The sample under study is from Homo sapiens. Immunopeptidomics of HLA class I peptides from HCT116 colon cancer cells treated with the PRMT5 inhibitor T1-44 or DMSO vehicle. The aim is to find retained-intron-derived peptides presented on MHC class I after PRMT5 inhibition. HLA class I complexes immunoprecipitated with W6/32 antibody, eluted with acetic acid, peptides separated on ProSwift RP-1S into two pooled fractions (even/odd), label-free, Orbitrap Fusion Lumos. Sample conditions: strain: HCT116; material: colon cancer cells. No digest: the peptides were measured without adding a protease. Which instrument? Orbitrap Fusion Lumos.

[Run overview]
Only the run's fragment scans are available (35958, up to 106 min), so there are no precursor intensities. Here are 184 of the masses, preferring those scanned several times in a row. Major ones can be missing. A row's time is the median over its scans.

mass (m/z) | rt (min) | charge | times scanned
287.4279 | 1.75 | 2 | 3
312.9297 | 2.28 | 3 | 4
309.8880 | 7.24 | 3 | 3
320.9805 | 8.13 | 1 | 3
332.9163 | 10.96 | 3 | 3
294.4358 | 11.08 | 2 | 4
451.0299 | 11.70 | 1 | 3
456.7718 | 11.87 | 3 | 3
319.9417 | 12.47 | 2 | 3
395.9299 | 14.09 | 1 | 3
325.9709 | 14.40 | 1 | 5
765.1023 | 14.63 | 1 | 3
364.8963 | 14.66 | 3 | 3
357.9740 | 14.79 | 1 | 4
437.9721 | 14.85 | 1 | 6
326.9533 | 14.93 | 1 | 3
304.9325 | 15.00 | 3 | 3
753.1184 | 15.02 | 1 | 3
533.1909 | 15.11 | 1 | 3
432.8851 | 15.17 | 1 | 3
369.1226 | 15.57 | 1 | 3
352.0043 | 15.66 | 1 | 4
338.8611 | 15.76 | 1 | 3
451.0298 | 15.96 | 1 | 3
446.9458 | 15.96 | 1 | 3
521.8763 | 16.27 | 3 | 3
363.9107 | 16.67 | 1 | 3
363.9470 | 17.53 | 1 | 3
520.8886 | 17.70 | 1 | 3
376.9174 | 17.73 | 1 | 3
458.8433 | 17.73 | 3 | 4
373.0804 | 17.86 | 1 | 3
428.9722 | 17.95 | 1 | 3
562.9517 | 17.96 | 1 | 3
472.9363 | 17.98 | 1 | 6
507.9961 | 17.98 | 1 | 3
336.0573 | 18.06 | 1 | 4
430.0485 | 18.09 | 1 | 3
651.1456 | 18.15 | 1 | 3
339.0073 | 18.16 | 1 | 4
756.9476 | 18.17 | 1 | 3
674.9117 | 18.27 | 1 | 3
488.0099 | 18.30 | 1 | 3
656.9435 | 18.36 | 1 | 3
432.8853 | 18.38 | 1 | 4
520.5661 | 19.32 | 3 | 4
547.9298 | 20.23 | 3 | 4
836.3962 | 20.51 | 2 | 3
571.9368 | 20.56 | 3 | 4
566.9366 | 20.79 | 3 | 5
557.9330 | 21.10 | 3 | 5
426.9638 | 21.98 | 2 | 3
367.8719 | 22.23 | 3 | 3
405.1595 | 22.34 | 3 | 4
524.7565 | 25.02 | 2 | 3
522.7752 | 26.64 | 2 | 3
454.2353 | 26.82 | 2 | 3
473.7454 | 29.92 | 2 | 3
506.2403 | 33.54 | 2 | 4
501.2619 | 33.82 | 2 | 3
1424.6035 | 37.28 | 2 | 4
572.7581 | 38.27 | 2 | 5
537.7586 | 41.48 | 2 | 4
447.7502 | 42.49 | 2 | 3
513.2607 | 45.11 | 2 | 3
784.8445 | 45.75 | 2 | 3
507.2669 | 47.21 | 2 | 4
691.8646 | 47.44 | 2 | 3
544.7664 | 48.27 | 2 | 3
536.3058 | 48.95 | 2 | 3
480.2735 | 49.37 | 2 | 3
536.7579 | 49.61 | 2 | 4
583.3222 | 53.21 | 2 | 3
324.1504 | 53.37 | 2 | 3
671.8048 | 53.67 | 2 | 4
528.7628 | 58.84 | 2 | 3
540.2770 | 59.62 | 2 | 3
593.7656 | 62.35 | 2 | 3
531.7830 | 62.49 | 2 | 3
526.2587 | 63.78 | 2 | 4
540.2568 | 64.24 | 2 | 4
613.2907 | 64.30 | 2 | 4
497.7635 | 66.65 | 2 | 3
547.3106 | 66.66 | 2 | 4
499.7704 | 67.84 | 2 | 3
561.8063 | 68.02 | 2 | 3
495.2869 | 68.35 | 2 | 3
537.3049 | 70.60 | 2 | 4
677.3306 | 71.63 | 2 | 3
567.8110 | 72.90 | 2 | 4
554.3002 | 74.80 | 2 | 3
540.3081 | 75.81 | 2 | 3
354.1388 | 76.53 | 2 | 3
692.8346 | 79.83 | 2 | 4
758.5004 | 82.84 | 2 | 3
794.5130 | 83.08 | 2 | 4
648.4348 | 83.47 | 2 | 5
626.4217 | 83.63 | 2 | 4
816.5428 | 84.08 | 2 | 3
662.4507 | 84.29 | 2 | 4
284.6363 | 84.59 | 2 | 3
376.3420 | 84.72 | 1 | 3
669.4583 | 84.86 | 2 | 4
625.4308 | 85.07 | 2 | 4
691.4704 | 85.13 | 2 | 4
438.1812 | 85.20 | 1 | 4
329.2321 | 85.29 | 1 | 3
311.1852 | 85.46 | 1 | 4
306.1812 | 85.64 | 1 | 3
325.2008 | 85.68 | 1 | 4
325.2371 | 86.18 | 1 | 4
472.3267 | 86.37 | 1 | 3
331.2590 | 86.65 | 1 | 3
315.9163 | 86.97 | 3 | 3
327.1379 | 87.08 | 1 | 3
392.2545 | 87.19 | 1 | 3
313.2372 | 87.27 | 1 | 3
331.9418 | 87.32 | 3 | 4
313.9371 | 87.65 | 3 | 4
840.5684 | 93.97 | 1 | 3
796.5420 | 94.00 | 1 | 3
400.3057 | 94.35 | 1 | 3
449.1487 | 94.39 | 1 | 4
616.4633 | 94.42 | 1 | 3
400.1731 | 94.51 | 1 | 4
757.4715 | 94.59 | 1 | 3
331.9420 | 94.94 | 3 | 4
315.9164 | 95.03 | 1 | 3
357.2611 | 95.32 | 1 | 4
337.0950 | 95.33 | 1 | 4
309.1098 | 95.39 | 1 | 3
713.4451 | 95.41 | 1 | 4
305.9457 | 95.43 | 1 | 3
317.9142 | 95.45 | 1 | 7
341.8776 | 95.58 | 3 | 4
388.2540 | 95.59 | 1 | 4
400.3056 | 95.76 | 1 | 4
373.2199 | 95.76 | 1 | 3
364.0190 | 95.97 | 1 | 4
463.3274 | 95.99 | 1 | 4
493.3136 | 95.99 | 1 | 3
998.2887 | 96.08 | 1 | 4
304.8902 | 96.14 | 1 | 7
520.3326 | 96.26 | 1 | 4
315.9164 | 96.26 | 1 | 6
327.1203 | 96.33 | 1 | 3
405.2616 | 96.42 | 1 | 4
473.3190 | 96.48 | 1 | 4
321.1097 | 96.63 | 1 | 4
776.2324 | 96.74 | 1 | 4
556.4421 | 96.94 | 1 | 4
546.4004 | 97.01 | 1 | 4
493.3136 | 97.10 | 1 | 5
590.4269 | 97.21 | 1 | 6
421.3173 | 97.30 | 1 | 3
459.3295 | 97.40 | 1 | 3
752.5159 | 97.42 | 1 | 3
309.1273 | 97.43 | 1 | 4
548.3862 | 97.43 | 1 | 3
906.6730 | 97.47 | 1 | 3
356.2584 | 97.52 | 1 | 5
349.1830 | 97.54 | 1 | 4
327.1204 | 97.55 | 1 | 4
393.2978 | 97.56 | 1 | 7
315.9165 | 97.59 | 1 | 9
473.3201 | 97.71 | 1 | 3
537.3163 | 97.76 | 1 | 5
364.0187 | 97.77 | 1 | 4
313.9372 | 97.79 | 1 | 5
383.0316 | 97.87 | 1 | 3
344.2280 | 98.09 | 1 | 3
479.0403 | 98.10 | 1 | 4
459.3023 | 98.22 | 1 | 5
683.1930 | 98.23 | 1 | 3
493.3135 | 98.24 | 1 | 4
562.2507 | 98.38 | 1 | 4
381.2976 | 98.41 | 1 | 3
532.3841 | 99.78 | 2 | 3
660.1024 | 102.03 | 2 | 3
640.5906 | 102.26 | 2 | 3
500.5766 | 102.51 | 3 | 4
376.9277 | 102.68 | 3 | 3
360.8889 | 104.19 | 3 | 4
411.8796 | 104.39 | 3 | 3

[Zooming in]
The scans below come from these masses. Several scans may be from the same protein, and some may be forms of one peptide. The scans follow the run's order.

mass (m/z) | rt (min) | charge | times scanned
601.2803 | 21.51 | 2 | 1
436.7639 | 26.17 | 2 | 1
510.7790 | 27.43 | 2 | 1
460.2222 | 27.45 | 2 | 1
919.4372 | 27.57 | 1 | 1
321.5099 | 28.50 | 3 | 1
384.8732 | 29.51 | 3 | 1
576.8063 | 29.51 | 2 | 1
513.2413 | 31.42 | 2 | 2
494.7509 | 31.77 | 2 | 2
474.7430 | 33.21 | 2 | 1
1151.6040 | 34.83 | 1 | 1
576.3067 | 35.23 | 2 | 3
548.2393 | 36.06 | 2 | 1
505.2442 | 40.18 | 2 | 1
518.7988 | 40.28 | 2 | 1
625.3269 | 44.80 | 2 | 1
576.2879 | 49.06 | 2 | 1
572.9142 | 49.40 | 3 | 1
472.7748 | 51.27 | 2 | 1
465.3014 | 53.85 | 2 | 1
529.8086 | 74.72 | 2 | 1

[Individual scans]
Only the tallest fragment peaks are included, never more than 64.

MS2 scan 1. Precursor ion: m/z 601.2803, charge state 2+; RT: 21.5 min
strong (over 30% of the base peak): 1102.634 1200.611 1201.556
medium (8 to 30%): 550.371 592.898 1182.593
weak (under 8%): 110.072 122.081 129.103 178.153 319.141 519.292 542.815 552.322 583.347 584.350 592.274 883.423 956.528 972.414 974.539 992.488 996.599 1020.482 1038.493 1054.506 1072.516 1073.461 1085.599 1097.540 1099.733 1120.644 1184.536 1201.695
Matched peaks: 319.141: y2 | 972.414: y7 | 1073.461: y8 | 883.423: b7 | 1020.482: b8 | 992.488: a8 | 592.274: precursor-18^2 | 1201.556: precursor | 110.072: immonium H
Interpretation: KTDMNRHHY (prob. 90%)

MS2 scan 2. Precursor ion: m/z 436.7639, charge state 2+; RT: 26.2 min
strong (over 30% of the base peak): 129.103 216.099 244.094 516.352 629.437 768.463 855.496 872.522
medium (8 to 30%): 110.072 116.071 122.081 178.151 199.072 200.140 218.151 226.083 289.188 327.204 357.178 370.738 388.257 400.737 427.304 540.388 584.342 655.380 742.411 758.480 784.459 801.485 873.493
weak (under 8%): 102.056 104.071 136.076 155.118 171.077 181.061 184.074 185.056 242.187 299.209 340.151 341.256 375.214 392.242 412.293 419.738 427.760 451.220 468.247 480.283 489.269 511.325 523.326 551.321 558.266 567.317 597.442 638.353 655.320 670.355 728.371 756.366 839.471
Matched peaks: 218.151: y2 | 289.188: y3 | 388.257: y4 | 516.352: y5 | 629.437: y6 | 758.480: y7 | 244.094: b2 | 357.178: b3 | 584.342: b5 | 655.380: b6 | 392.242: b7^2 | 200.140: y2-18 | 370.738: y7-18^2 | 226.083: b2-18 | 340.151: b3-17 | 468.247: b4-17 | 567.317: b5-17 | 638.353: b6-17 | 216.099: a2 | 427.760: precursor-18^2 | 872.522: precursor | 299.209: internal-KVA | 341.256: internal-IKV | 412.293: internal-IKVA | 427.304: internal-KVAK | 102.056: immonium E
Interpretation: NEIKVAKA (prob. 99%)

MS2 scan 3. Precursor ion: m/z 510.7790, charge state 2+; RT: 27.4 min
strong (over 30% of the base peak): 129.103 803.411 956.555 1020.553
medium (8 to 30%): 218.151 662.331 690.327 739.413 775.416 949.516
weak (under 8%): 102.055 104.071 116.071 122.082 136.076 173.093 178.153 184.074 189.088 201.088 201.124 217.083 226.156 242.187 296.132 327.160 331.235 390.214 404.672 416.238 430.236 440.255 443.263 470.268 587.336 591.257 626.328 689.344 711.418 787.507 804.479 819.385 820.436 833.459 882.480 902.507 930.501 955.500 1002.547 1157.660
Matched peaks: 218.151: y2 | 331.235: y3 | 804.479: y7 | 217.083: b2 | 591.257: b5 | 296.132: b5^2 | 690.327: b6 | 803.411: b7 | 201.124: y2-17 | 626.328: b6-64 | 739.413: b7-64 | 189.088: a2 | 662.331: a6 | 775.416: a7 | 1020.553: precursor | 102.055: immonium E
Interpretation: SEM[Oxidation]RAVIKA (prob. 98%)

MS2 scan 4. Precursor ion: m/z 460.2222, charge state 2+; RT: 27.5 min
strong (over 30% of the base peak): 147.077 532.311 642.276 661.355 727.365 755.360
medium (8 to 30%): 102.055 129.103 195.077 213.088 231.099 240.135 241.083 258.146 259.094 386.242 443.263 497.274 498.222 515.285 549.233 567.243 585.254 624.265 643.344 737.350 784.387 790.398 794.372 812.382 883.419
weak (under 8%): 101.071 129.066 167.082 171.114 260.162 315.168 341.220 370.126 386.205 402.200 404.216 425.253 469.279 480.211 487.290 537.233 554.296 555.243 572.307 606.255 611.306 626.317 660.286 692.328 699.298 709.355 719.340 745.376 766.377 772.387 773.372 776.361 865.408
Matched peaks: 147.077: y1 | 260.162: y2 | 404.216: y4 | 532.311: y5 | 661.355: y6 | 790.398: y7 | 259.094: b2 | 660.286: b6 | 773.372: b7 | 129.066: y1-18 | 386.205: y4-18 | 515.285: y5-17 | 258.146: y5-17^2 | 643.344: y6-18 | 772.387: y7-18 | 241.083: b2-18 | 370.126: b3-18 | 498.222: b4-18 | 585.254: b5-18 | 642.276: b6-18 | 755.360: b7-18 | 102.055: a1 | 231.099: a2 | 745.376: a7 | 171.114: internal-GL | 386.242: internal-KSGL | 402.200: internal-EKSG | 101.071: immonium Q
Interpretation: EEEKSGLQ (prob. 75%); EEEKSGLGA (prob. 15%)

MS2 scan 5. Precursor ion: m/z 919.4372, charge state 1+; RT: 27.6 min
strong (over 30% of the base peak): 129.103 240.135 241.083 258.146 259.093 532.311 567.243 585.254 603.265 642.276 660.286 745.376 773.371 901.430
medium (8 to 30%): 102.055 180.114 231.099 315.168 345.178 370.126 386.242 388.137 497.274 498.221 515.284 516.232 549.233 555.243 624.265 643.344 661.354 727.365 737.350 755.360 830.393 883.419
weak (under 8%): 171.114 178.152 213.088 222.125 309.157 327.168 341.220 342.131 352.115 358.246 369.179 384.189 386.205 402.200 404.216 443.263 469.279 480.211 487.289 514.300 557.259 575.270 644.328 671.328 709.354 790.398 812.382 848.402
Matched peaks: 404.216: y5 | 532.311: y6 | 661.354: y7 | 790.398: y8 | 259.093: b2 | 388.137: b3 | 516.232: b4 | 603.265: b5 | 660.286: b6 | 773.371: b7 | 830.393: b8 | 386.205: y5-18 | 514.300: y6-18 | 515.284: y6-17 | 643.344: y7-18 | 644.328: y7-17 | 498.221: b4-18 | 585.254: b5-18 | 642.276: b6-18 | 755.360: b7-18 | 812.382: b8-18 | 102.055: a1 | 231.099: a2 | 575.270: a5 | 745.376: a7 | 901.430: precursor-18 | 171.114: internal-GL | 240.135: internal-EK-18 | 258.146: internal-EK | 315.168: internal-SGLG | 327.168: internal-EKS-18 | 345.178: internal-EKS | 386.242: internal-KSGL | 402.200: internal-EKSG
Interpretation: EEEKSGLGA (prob. 85%); EEEKSGLQ (prob. 15%)

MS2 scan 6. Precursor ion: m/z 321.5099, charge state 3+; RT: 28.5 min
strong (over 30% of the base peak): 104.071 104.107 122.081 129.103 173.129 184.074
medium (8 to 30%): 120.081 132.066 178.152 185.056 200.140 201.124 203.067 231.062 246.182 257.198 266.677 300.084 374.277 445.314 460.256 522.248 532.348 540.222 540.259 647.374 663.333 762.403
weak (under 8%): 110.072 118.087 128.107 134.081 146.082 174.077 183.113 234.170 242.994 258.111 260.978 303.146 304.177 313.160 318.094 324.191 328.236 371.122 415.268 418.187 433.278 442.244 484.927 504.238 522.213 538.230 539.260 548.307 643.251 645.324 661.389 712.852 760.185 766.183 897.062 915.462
Matched peaks: 118.087: y1 | 246.182: y2 | 374.277: y3 | 445.314: y4 | 532.348: y5 | 266.677: y5^2 | 647.374: y6 | 324.191: y6^2 | 762.403: y7 | 201.124: b2 | 183.113: b2-18 | 173.129: a2
Interpretation: SLDDSAKKV (prob. 99%)

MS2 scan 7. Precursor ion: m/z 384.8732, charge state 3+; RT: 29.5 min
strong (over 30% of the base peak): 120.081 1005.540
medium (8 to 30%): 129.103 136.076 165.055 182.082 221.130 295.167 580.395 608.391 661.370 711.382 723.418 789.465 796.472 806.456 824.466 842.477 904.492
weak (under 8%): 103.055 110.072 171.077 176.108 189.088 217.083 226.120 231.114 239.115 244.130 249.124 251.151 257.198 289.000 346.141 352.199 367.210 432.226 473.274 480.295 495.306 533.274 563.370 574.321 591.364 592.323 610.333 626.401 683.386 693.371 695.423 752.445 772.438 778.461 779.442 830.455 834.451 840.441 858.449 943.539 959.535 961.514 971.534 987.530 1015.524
Matched peaks: 182.082: y1 | 295.167: y2 | 432.226: y3 | 533.274: y4 | 661.370: y5 | 789.465: y6 | 904.492: y7 | 1005.540: y8 | 249.124: b2 | 858.449: b7 | 971.534: b8 | 772.438: y6-17 | 987.530: y8-18 | 231.114: b2-18 | 346.141: b3-18 | 840.441: b7-18 | 221.130: a2 | 830.455: a7 | 943.539: a8 | 189.088: internal-TD-28 | 217.083: internal-TD | 239.115: internal-TH | 244.130: internal-DK | 251.151: internal-HL | 257.198: internal-KK | 352.199: internal-THL | 367.210: internal-KTH | 473.274: internal-TDKK | 480.295: internal-KTHL | 495.306: internal-KKTH | 110.072: immonium H | 120.081: immonium F | 136.076: immonium Y
Interpretation: FTDKKTHLY (prob. 99%)

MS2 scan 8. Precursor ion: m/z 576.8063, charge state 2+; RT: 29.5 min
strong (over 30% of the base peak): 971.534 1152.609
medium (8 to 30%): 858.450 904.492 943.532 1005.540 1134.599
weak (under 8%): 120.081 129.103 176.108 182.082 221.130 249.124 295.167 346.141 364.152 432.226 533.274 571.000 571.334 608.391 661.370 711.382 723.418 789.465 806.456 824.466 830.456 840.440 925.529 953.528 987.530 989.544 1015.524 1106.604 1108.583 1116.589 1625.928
The same neutral mass as scan 7, in a different charge state and at about the same time. The peaks in common include that scan's y1, y2, y3, y4, y5, y6, y7 and y8.
Matched peaks: 182.082: y1 | 295.167: y2 | 432.226: y3 | 533.274: y4 | 661.370: y5 | 789.465: y6 | 904.492: y7 | 1005.540: y8 | 249.124: b2 | 364.152: b3 | 858.450: b7 | 971.534: b8 | 987.530: y8-18 | 346.141: b3-18 | 840.440: b7-18 | 953.528: b8-18 | 221.130: a2 | 830.456: a7 | 1152.609: precursor | 120.081: immonium F
Interpretation: FTDKKTHLY (prob. 99%)

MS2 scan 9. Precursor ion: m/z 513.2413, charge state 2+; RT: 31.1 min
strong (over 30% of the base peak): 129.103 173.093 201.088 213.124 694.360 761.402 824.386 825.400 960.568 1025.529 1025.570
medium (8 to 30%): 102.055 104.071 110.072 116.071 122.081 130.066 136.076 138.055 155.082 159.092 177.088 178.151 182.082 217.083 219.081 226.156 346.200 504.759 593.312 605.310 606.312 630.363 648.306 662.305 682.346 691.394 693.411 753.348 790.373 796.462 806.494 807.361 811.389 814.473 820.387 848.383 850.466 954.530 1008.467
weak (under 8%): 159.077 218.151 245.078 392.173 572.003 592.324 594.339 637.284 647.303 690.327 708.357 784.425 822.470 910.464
Matched peaks: 593.312: y5 | 694.360: y6 | 825.400: y7 | 201.088: b2 | 690.327: b6 | 630.363: y6-64 | 761.402: y7-64 | 173.093: a2 | 102.055: immonium E
Interpretation: AEMTTRM[Oxidation]VA (prob. 99%)

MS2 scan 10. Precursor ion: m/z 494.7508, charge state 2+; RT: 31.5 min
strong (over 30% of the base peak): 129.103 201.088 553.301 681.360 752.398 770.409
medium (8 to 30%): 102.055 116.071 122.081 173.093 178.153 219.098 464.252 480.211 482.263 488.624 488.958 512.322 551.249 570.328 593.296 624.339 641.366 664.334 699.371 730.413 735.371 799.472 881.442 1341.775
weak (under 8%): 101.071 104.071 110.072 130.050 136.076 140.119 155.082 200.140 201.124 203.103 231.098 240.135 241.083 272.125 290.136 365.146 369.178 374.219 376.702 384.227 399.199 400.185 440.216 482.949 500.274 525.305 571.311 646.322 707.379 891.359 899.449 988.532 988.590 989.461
Matched peaks: 219.098: y2 | 290.136: y3 | 730.413: y7 | 500.274: b4 | 571.311: b5 | 699.371: b6 | 770.409: b7 | 899.449: b8 | 201.088: y2-18 | 272.125: y3-18 | 400.185: y4-18 | 241.083: b2-18 | 369.178: b3-18 | 482.263: b4-18 | 553.301: b5-18 | 681.360: b6-18 | 752.398: b7-18 | 376.702: b7-18^2 | 881.442: b8-18 | 102.055: a1 | 231.098: a2 | 384.227: internal-LAQA | 101.071: immonium Q
Interpretation: EEKLAQAEA (prob. 99%)

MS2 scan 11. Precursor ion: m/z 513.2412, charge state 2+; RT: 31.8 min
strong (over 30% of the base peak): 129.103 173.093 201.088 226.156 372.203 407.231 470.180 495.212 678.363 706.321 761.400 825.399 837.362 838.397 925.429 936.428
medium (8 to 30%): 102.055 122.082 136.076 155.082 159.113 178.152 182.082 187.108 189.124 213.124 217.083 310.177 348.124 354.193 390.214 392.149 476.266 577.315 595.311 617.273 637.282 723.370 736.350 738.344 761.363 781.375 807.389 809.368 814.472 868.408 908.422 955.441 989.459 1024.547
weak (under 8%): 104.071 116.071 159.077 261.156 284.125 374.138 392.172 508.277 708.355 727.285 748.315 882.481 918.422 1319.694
Matched peaks: 189.124: y2 | 476.266: y4 | 577.315: y5 | 678.363: y6 | 825.399: y7 | 201.088: b2 | 348.124: b3 | 706.321: b6 | 837.362: b7 | 936.428: b8 | 761.400: y7-64 | 807.389: y7-18 | 284.125: b3-64 | 918.422: b8-18 | 173.093: a2 | 809.368: a7 | 102.055: immonium E
Interpretation: AEM[Oxidation]TTRMVA (prob. 99%)

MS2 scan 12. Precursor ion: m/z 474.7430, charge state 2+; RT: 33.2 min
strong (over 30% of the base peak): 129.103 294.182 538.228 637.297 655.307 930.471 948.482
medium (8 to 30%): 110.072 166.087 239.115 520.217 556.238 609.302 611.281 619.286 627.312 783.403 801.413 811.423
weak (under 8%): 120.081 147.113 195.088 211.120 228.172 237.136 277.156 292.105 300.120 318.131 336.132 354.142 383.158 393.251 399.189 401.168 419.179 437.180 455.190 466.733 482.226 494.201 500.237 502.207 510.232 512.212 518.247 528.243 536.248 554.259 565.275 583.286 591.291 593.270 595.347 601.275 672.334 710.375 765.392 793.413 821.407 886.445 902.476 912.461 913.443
Matched peaks: 166.087: y1 | 294.182: y2 | 393.251: y3 | 595.347: y5 | 710.375: y6 | 811.423: y7 | 239.115: b2 | 354.142: b3 | 455.190: b4 | 556.238: b5 | 655.307: b6 | 783.403: b7 | 277.156: y2-17 | 793.413: y7-18 | 336.132: b3-18 | 437.180: b4-18 | 538.228: b5-18 | 637.297: b6-18 | 765.392: b7-18 | 211.120: a2 | 528.243: a5 | 627.312: a6 | 948.482: precursor | 228.172: internal-VK | 300.120: internal-TDT-18 | 318.131: internal-TDT | 419.179: internal-TDTT | 110.072: immonium H | 120.081: immonium F
Interpretation: HTDTTVKF (prob. 99%)

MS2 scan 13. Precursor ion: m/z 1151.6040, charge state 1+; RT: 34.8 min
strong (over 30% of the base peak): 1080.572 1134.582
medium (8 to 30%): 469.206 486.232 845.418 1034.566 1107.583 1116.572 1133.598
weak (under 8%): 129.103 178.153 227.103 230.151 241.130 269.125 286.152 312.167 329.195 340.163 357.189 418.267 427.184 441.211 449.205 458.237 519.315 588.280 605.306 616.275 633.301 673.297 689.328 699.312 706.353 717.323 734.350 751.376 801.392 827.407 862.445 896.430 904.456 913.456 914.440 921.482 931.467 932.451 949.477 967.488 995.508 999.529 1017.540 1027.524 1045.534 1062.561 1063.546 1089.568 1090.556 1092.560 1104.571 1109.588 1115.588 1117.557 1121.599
Matched peaks: 418.267: y4 | 519.315: y5 | 995.508: y9 | 286.152: b2 | 357.189: b3 | 486.232: b4 | 633.301: b5 | 734.350: b6 | 862.445: b7 | 949.477: b8 | 1062.561: b9 | 616.275: b5-17 | 717.323: b6-17 | 845.418: b7-17 | 931.467: b8-18 | 932.451: b8-17 | 1045.534: b9-17 | 329.195: a3 | 458.237: a4 | 605.306: a5 | 706.353: a6 | 921.482: a8 | 1034.566: a9 | 1133.598: precursor-18 | 1134.582: precursor-17 | 230.151: internal-TK | 449.205: internal-AEFT
Interpretation: REAEFTKSIA (prob. 99%)

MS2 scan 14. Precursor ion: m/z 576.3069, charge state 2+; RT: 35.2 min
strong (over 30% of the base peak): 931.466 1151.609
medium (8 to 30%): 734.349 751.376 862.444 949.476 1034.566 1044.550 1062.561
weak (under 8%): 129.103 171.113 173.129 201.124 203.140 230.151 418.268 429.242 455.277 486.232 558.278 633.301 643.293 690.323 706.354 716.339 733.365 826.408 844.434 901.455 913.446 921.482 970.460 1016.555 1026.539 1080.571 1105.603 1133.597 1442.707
Same neutral mass as scan 13, in a different charge state and at about the same time. Recurring here: scan 13's b4, b5, b6, b7, b8, b9 and y4.
Matched peaks: 203.140: y2 | 418.268: y4 | 486.232: b4 | 633.301: b5 | 734.349: b6 | 862.444: b7 | 949.476: b8 | 1062.561: b9 | 716.339: b6-18 | 844.434: b7-18 | 931.466: b8-18 | 1044.550: b9-18 | 706.354: a6 | 921.482: a8 | 1034.566: a9 | 1151.609: precursor | 173.129: internal-SI-28 | 201.124: internal-SI | 230.151: internal-TK
Interpretation: REAEFTKSIA (prob. 99%)

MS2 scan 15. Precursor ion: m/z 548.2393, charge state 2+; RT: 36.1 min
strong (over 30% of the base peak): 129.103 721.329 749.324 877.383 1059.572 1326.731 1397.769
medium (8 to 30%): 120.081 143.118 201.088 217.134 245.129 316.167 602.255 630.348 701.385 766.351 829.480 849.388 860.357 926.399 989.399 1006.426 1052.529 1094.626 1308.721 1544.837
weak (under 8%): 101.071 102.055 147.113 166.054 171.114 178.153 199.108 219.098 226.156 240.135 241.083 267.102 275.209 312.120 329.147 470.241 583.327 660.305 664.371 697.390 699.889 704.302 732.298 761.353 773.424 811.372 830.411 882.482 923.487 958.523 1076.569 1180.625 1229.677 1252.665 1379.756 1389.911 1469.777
Matched peaks: 219.098: y2 | 602.255: b5 | 749.324: b6 | 877.383: b7 | 1006.426: b8 | 201.088: y2-18 | 329.147: y3-18 | 732.298: b6-17 | 860.357: b7-17 | 989.399: b8-17 | 721.329: a6 | 849.388: a7 | 101.071: immonium Q | 102.055: immonium E | 120.081: immonium F
Interpretation: DERSNFQEA (prob. 99%)

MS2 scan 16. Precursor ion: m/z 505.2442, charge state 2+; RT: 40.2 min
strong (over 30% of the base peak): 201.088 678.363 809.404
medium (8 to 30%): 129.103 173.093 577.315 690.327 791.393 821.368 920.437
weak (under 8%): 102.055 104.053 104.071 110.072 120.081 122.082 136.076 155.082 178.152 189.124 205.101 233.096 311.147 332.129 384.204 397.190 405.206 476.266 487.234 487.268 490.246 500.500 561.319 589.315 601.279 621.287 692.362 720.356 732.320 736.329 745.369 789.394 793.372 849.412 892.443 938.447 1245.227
Relative to scan 11, this peptide measures about 15.99 Da lighter. The peaks in common include scan 11's b2, y2, y4, y5 and y6. Moved by the same mass: that scan's b3 to 332.129, b6 to 690.327, b7 to 821.368, b8 to 920.437, y7 to 809.404.
Matched peaks: 189.124: y2 | 476.266: y4 | 577.315: y5 | 678.363: y6 | 809.404: y7 | 405.206: y7^2 | 938.447: y8 | 201.088: b2 | 332.129: b3 | 690.327: b6 | 821.368: b7 | 920.437: b8 | 791.393: y7-18 | 173.093: a2 | 793.372: a7 | 892.443: a8 | 205.101: internal-MT-28 | 233.096: internal-MT | 490.246: internal-MTTR | 102.055: immonium E | 104.053: immonium M
Interpretation: AEMTTRMVA (prob. 99%)

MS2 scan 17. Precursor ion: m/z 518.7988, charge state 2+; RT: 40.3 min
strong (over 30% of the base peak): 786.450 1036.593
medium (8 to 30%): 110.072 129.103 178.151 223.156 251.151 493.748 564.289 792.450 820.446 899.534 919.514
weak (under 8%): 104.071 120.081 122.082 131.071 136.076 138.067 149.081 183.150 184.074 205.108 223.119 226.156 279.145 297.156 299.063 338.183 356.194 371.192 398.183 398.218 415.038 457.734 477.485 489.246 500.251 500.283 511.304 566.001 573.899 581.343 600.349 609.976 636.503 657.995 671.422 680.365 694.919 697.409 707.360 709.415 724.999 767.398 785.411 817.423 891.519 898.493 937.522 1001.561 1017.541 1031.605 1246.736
Matched peaks: 671.422: y6 | 786.450: y7 | 899.534: y8 | 251.151: b2 | 707.360: b6 | 820.446: b7 | 919.514: b8 | 223.156: a2 | 338.183: a3 | 792.450: a7 | 891.519: a8 | 1036.593: precursor | 110.072: immonium H
Interpretation: HLDGRQIVV (prob. 99%)

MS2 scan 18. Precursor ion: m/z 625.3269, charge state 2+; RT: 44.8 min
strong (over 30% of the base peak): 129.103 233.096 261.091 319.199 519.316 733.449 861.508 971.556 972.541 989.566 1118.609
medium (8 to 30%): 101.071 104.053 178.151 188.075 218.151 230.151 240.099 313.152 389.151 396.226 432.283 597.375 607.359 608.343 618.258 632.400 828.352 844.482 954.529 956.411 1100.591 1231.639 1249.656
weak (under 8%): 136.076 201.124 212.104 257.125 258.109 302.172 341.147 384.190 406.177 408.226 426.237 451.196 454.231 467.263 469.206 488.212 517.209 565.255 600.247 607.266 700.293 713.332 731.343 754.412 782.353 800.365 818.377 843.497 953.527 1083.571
Matched peaks: 218.151: y2 | 319.199: y3 | 432.283: y4 | 519.316: y5 | 632.400: y6 | 733.449: y7 | 861.508: y8 | 989.566: y9 | 1118.609: y10 | 261.091: b2 | 389.151: b3 | 517.209: b4 | 618.258: b5 | 731.343: b6 | 818.377: b7 | 201.124: y2-17 | 302.172: y3-17 | 843.497: y8-18 | 844.482: y8-17 | 971.556: y9-18 | 972.541: y9-17 | 1100.591: y10-18 | 600.247: b5-18 | 713.332: b6-18 | 800.365: b7-18 | 233.096: a2 | 1249.656: precursor | 230.151: internal-TK | 240.099: internal-EQ-18 | 257.125: internal-QQ | 258.109: internal-EQ | 101.071: immonium Q | 104.053: immonium M
Interpretation: MEQQTISITKA (prob. 99%)

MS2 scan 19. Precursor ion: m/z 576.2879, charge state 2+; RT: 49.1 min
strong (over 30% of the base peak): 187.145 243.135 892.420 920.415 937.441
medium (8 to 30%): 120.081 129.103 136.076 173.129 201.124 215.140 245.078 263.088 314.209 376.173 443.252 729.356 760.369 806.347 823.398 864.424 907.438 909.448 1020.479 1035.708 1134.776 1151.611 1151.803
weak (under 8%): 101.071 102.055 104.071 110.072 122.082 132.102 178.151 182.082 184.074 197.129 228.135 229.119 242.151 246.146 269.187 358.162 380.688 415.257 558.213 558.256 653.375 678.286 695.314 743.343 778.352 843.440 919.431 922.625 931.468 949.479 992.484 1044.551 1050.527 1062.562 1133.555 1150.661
Matched peaks: 132.102: y1 | 823.398: y6 | 937.441: y7 | 1050.527: y8 | 215.140: b2 | 729.356: b6 | 892.420: b7 | 1020.479: b8 | 242.151: y2-18 | 243.135: y2-17 | 919.431: y7-18 | 920.415: y7-17 | 197.129: b2-18 | 187.145: a2 | 864.424: a7 | 992.484: a8 | 228.135: internal-LN | 101.071: immonium Q | 102.055: immonium E | 136.076: immonium Y
Interpretation: TLNDREYQL (prob. 99%)

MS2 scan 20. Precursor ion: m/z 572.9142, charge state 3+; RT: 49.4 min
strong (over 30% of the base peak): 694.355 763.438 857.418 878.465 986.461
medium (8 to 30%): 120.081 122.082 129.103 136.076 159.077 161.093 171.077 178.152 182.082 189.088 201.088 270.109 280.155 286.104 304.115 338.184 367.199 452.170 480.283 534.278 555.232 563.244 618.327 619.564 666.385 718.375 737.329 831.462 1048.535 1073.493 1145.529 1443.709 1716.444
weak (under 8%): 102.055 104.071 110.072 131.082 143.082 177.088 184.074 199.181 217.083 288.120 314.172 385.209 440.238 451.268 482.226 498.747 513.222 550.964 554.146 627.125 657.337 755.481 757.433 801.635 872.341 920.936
Matched peaks: no ion series assigned
Interpretation: unidentified
Some peaks fit a peptide that may have been co-isolated: ASEYDQIRY (2+), giving 159.077: b2 | 182.082: y1 | 288.120: b3 | 338.184: y2 | 451.268: y3 | 694.355: y5 | 857.418: y6 | 986.461: y7 | 1073.493: y8

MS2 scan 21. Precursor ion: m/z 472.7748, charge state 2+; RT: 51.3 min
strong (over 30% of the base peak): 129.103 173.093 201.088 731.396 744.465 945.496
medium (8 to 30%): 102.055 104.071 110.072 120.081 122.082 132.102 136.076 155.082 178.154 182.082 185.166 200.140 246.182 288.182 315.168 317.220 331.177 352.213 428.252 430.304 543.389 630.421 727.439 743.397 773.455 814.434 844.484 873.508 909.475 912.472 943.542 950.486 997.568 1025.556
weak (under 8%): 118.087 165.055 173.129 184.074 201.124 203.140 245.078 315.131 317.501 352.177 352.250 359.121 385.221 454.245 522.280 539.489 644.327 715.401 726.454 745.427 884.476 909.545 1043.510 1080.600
Matched peaks: 118.087: y1 | 246.182: y2 | 317.220: y3 | 430.304: y4 | 543.389: y5 | 630.421: y6 | 744.465: y7 | 873.508: y8 | 201.088: b2 | 315.131: b3 | 726.454: y7-18 | 727.439: y7-17 | 428.252: y8-18^2 | 173.093: a2 | 315.168: internal-NSL | 102.055: immonium E
Interpretation: AENSLLAKV (prob. 99%)

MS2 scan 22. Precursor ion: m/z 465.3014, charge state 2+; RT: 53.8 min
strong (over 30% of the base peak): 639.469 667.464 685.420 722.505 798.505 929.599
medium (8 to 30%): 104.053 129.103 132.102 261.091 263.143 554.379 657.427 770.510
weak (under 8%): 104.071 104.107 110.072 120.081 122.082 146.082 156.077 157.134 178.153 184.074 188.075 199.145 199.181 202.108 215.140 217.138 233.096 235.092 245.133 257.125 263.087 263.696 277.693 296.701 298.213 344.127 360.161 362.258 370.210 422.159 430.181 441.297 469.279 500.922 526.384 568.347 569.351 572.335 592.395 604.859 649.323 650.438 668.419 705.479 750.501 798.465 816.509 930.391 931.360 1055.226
Matched peaks: 132.102: y1 | 263.143: y2 | 441.297: b4 | 554.379: b5 | 277.693: b5^2 | 667.464: b6 | 798.505: b7 | 245.133: y2-18 | 650.438: b6-17 | 526.384: a5 | 639.469: a6 | 770.510: a7 | 929.599: precursor | 104.053: immonium M
Interpretation: KRGVLLML (prob. 95%)
Looks chimeric with: MEVVVITH (2+), giving 156.077: y1 | 257.125: y2 | 261.091: b2 | 360.161: b3 | 370.210: y3 | 469.279: y4 | 568.347: y5

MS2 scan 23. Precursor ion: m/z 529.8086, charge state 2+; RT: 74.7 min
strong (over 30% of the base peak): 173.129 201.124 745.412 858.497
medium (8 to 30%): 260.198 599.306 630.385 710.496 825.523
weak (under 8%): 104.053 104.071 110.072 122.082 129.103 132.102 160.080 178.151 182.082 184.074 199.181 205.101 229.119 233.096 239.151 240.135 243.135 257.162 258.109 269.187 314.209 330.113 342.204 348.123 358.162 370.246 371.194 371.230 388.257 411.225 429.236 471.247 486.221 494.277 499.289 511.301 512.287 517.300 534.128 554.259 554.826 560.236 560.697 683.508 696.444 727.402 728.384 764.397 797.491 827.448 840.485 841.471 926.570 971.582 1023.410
Matched peaks: 132.102: y1 | 260.198: y2 | 388.257: y3 | 517.300: y4 | 630.385: y5 | 745.412: y6 | 858.497: y7 | 971.582: y8 | 201.124: b2 | 314.209: b3 | 429.236: b4 | 370.246: y3-18 | 371.230: y3-17 | 499.289: y4-18 | 727.402: y6-18 | 728.384: y6-17 | 840.485: y7-18 | 841.471: y7-17 | 411.225: b4-18 | 173.129: a2 | 229.119: internal-LD | 243.135: internal-LE | 257.162: internal-QK | 258.109: internal-EQ | 342.204: internal-LLD | 358.162: internal-DLE | 371.194: internal-LEQ | 471.247: internal-LDLE | 486.221: internal-DLEQ
Interpretation: SLLDLEQKL (prob. 99%)

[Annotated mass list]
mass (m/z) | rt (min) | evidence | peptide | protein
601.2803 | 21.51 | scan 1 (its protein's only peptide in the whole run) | KTDMNRHHY | CLSTN1 (rests on one peptide)
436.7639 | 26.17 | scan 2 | NEIKVAKA | TNFRSF10B
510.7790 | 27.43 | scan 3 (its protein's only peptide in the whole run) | SEM[Oxidation]RAVIKA | PBRM1 (rests on one peptide)
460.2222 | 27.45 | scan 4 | EEEKSGLQ (uncertain) | -
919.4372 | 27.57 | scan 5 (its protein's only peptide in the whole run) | EEEKSGLGA | ZNG1E (or a close relative) (rests on one peptide)
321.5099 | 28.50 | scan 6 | SLDDSAKKV | SPCS2
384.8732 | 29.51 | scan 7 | FTDKKTHLY | CANX
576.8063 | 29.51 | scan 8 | FTDKKTHLY | CANX
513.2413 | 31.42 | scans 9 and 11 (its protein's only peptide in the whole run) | AEM[Oxidation]TTRMVA | PSMB10 (rests on one peptide)
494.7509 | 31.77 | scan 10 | EEKLAQAEA | TOP2B
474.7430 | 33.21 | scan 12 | HTDTTVKF | TOP2B (or a close relative)
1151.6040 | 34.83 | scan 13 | REAEFTKSIA | SPCS2
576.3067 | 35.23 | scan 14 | REAEFTKSIA | SPCS2
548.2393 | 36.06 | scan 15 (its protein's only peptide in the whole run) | DERSNFQEA | MLH3 (rests on one peptide)
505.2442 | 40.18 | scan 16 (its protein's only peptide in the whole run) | AEMTTRMVA | PSMB10 (rests on one peptide)
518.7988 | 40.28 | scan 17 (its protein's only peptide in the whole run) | HLDGRQIVV | DNAJA2 (rests on one peptide)
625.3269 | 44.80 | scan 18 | MEQQTISITKA | MCM6
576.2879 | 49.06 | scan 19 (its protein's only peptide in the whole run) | TLNDREYQL | CAD (rests on one peptide)
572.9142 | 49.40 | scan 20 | unlabelled | -
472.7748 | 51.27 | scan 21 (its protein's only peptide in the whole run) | AENSLLAKV | NHEJ1 (rests on one peptide)
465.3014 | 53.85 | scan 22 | KRGVLLML | MCM6
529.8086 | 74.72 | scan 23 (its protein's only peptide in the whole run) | SLLDLEQKL | PEX3 (rests on one peptide)

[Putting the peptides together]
- Scans 6, 13 and 14: 2 peptides of Signal peptidase complex subunit 2 (SPCS2, Q15005). These scans cover residues 59-67 and 185-194 of its 226 residues.
- Scans 10 and 12: 2 peptides of DNA topoisomerase 2-beta (TOP2B, Q02880). These scans cover residues 982-989 and 995-1003 of its 1626 residues. 1 of the peptides could also come from a close relative.
- Scans 18 and 22: 2 peptides of DNA replication licensing factor MCM6 (MCM6, Q14566). These scans cover residues 365-372 and 477-487 of its 821 residues.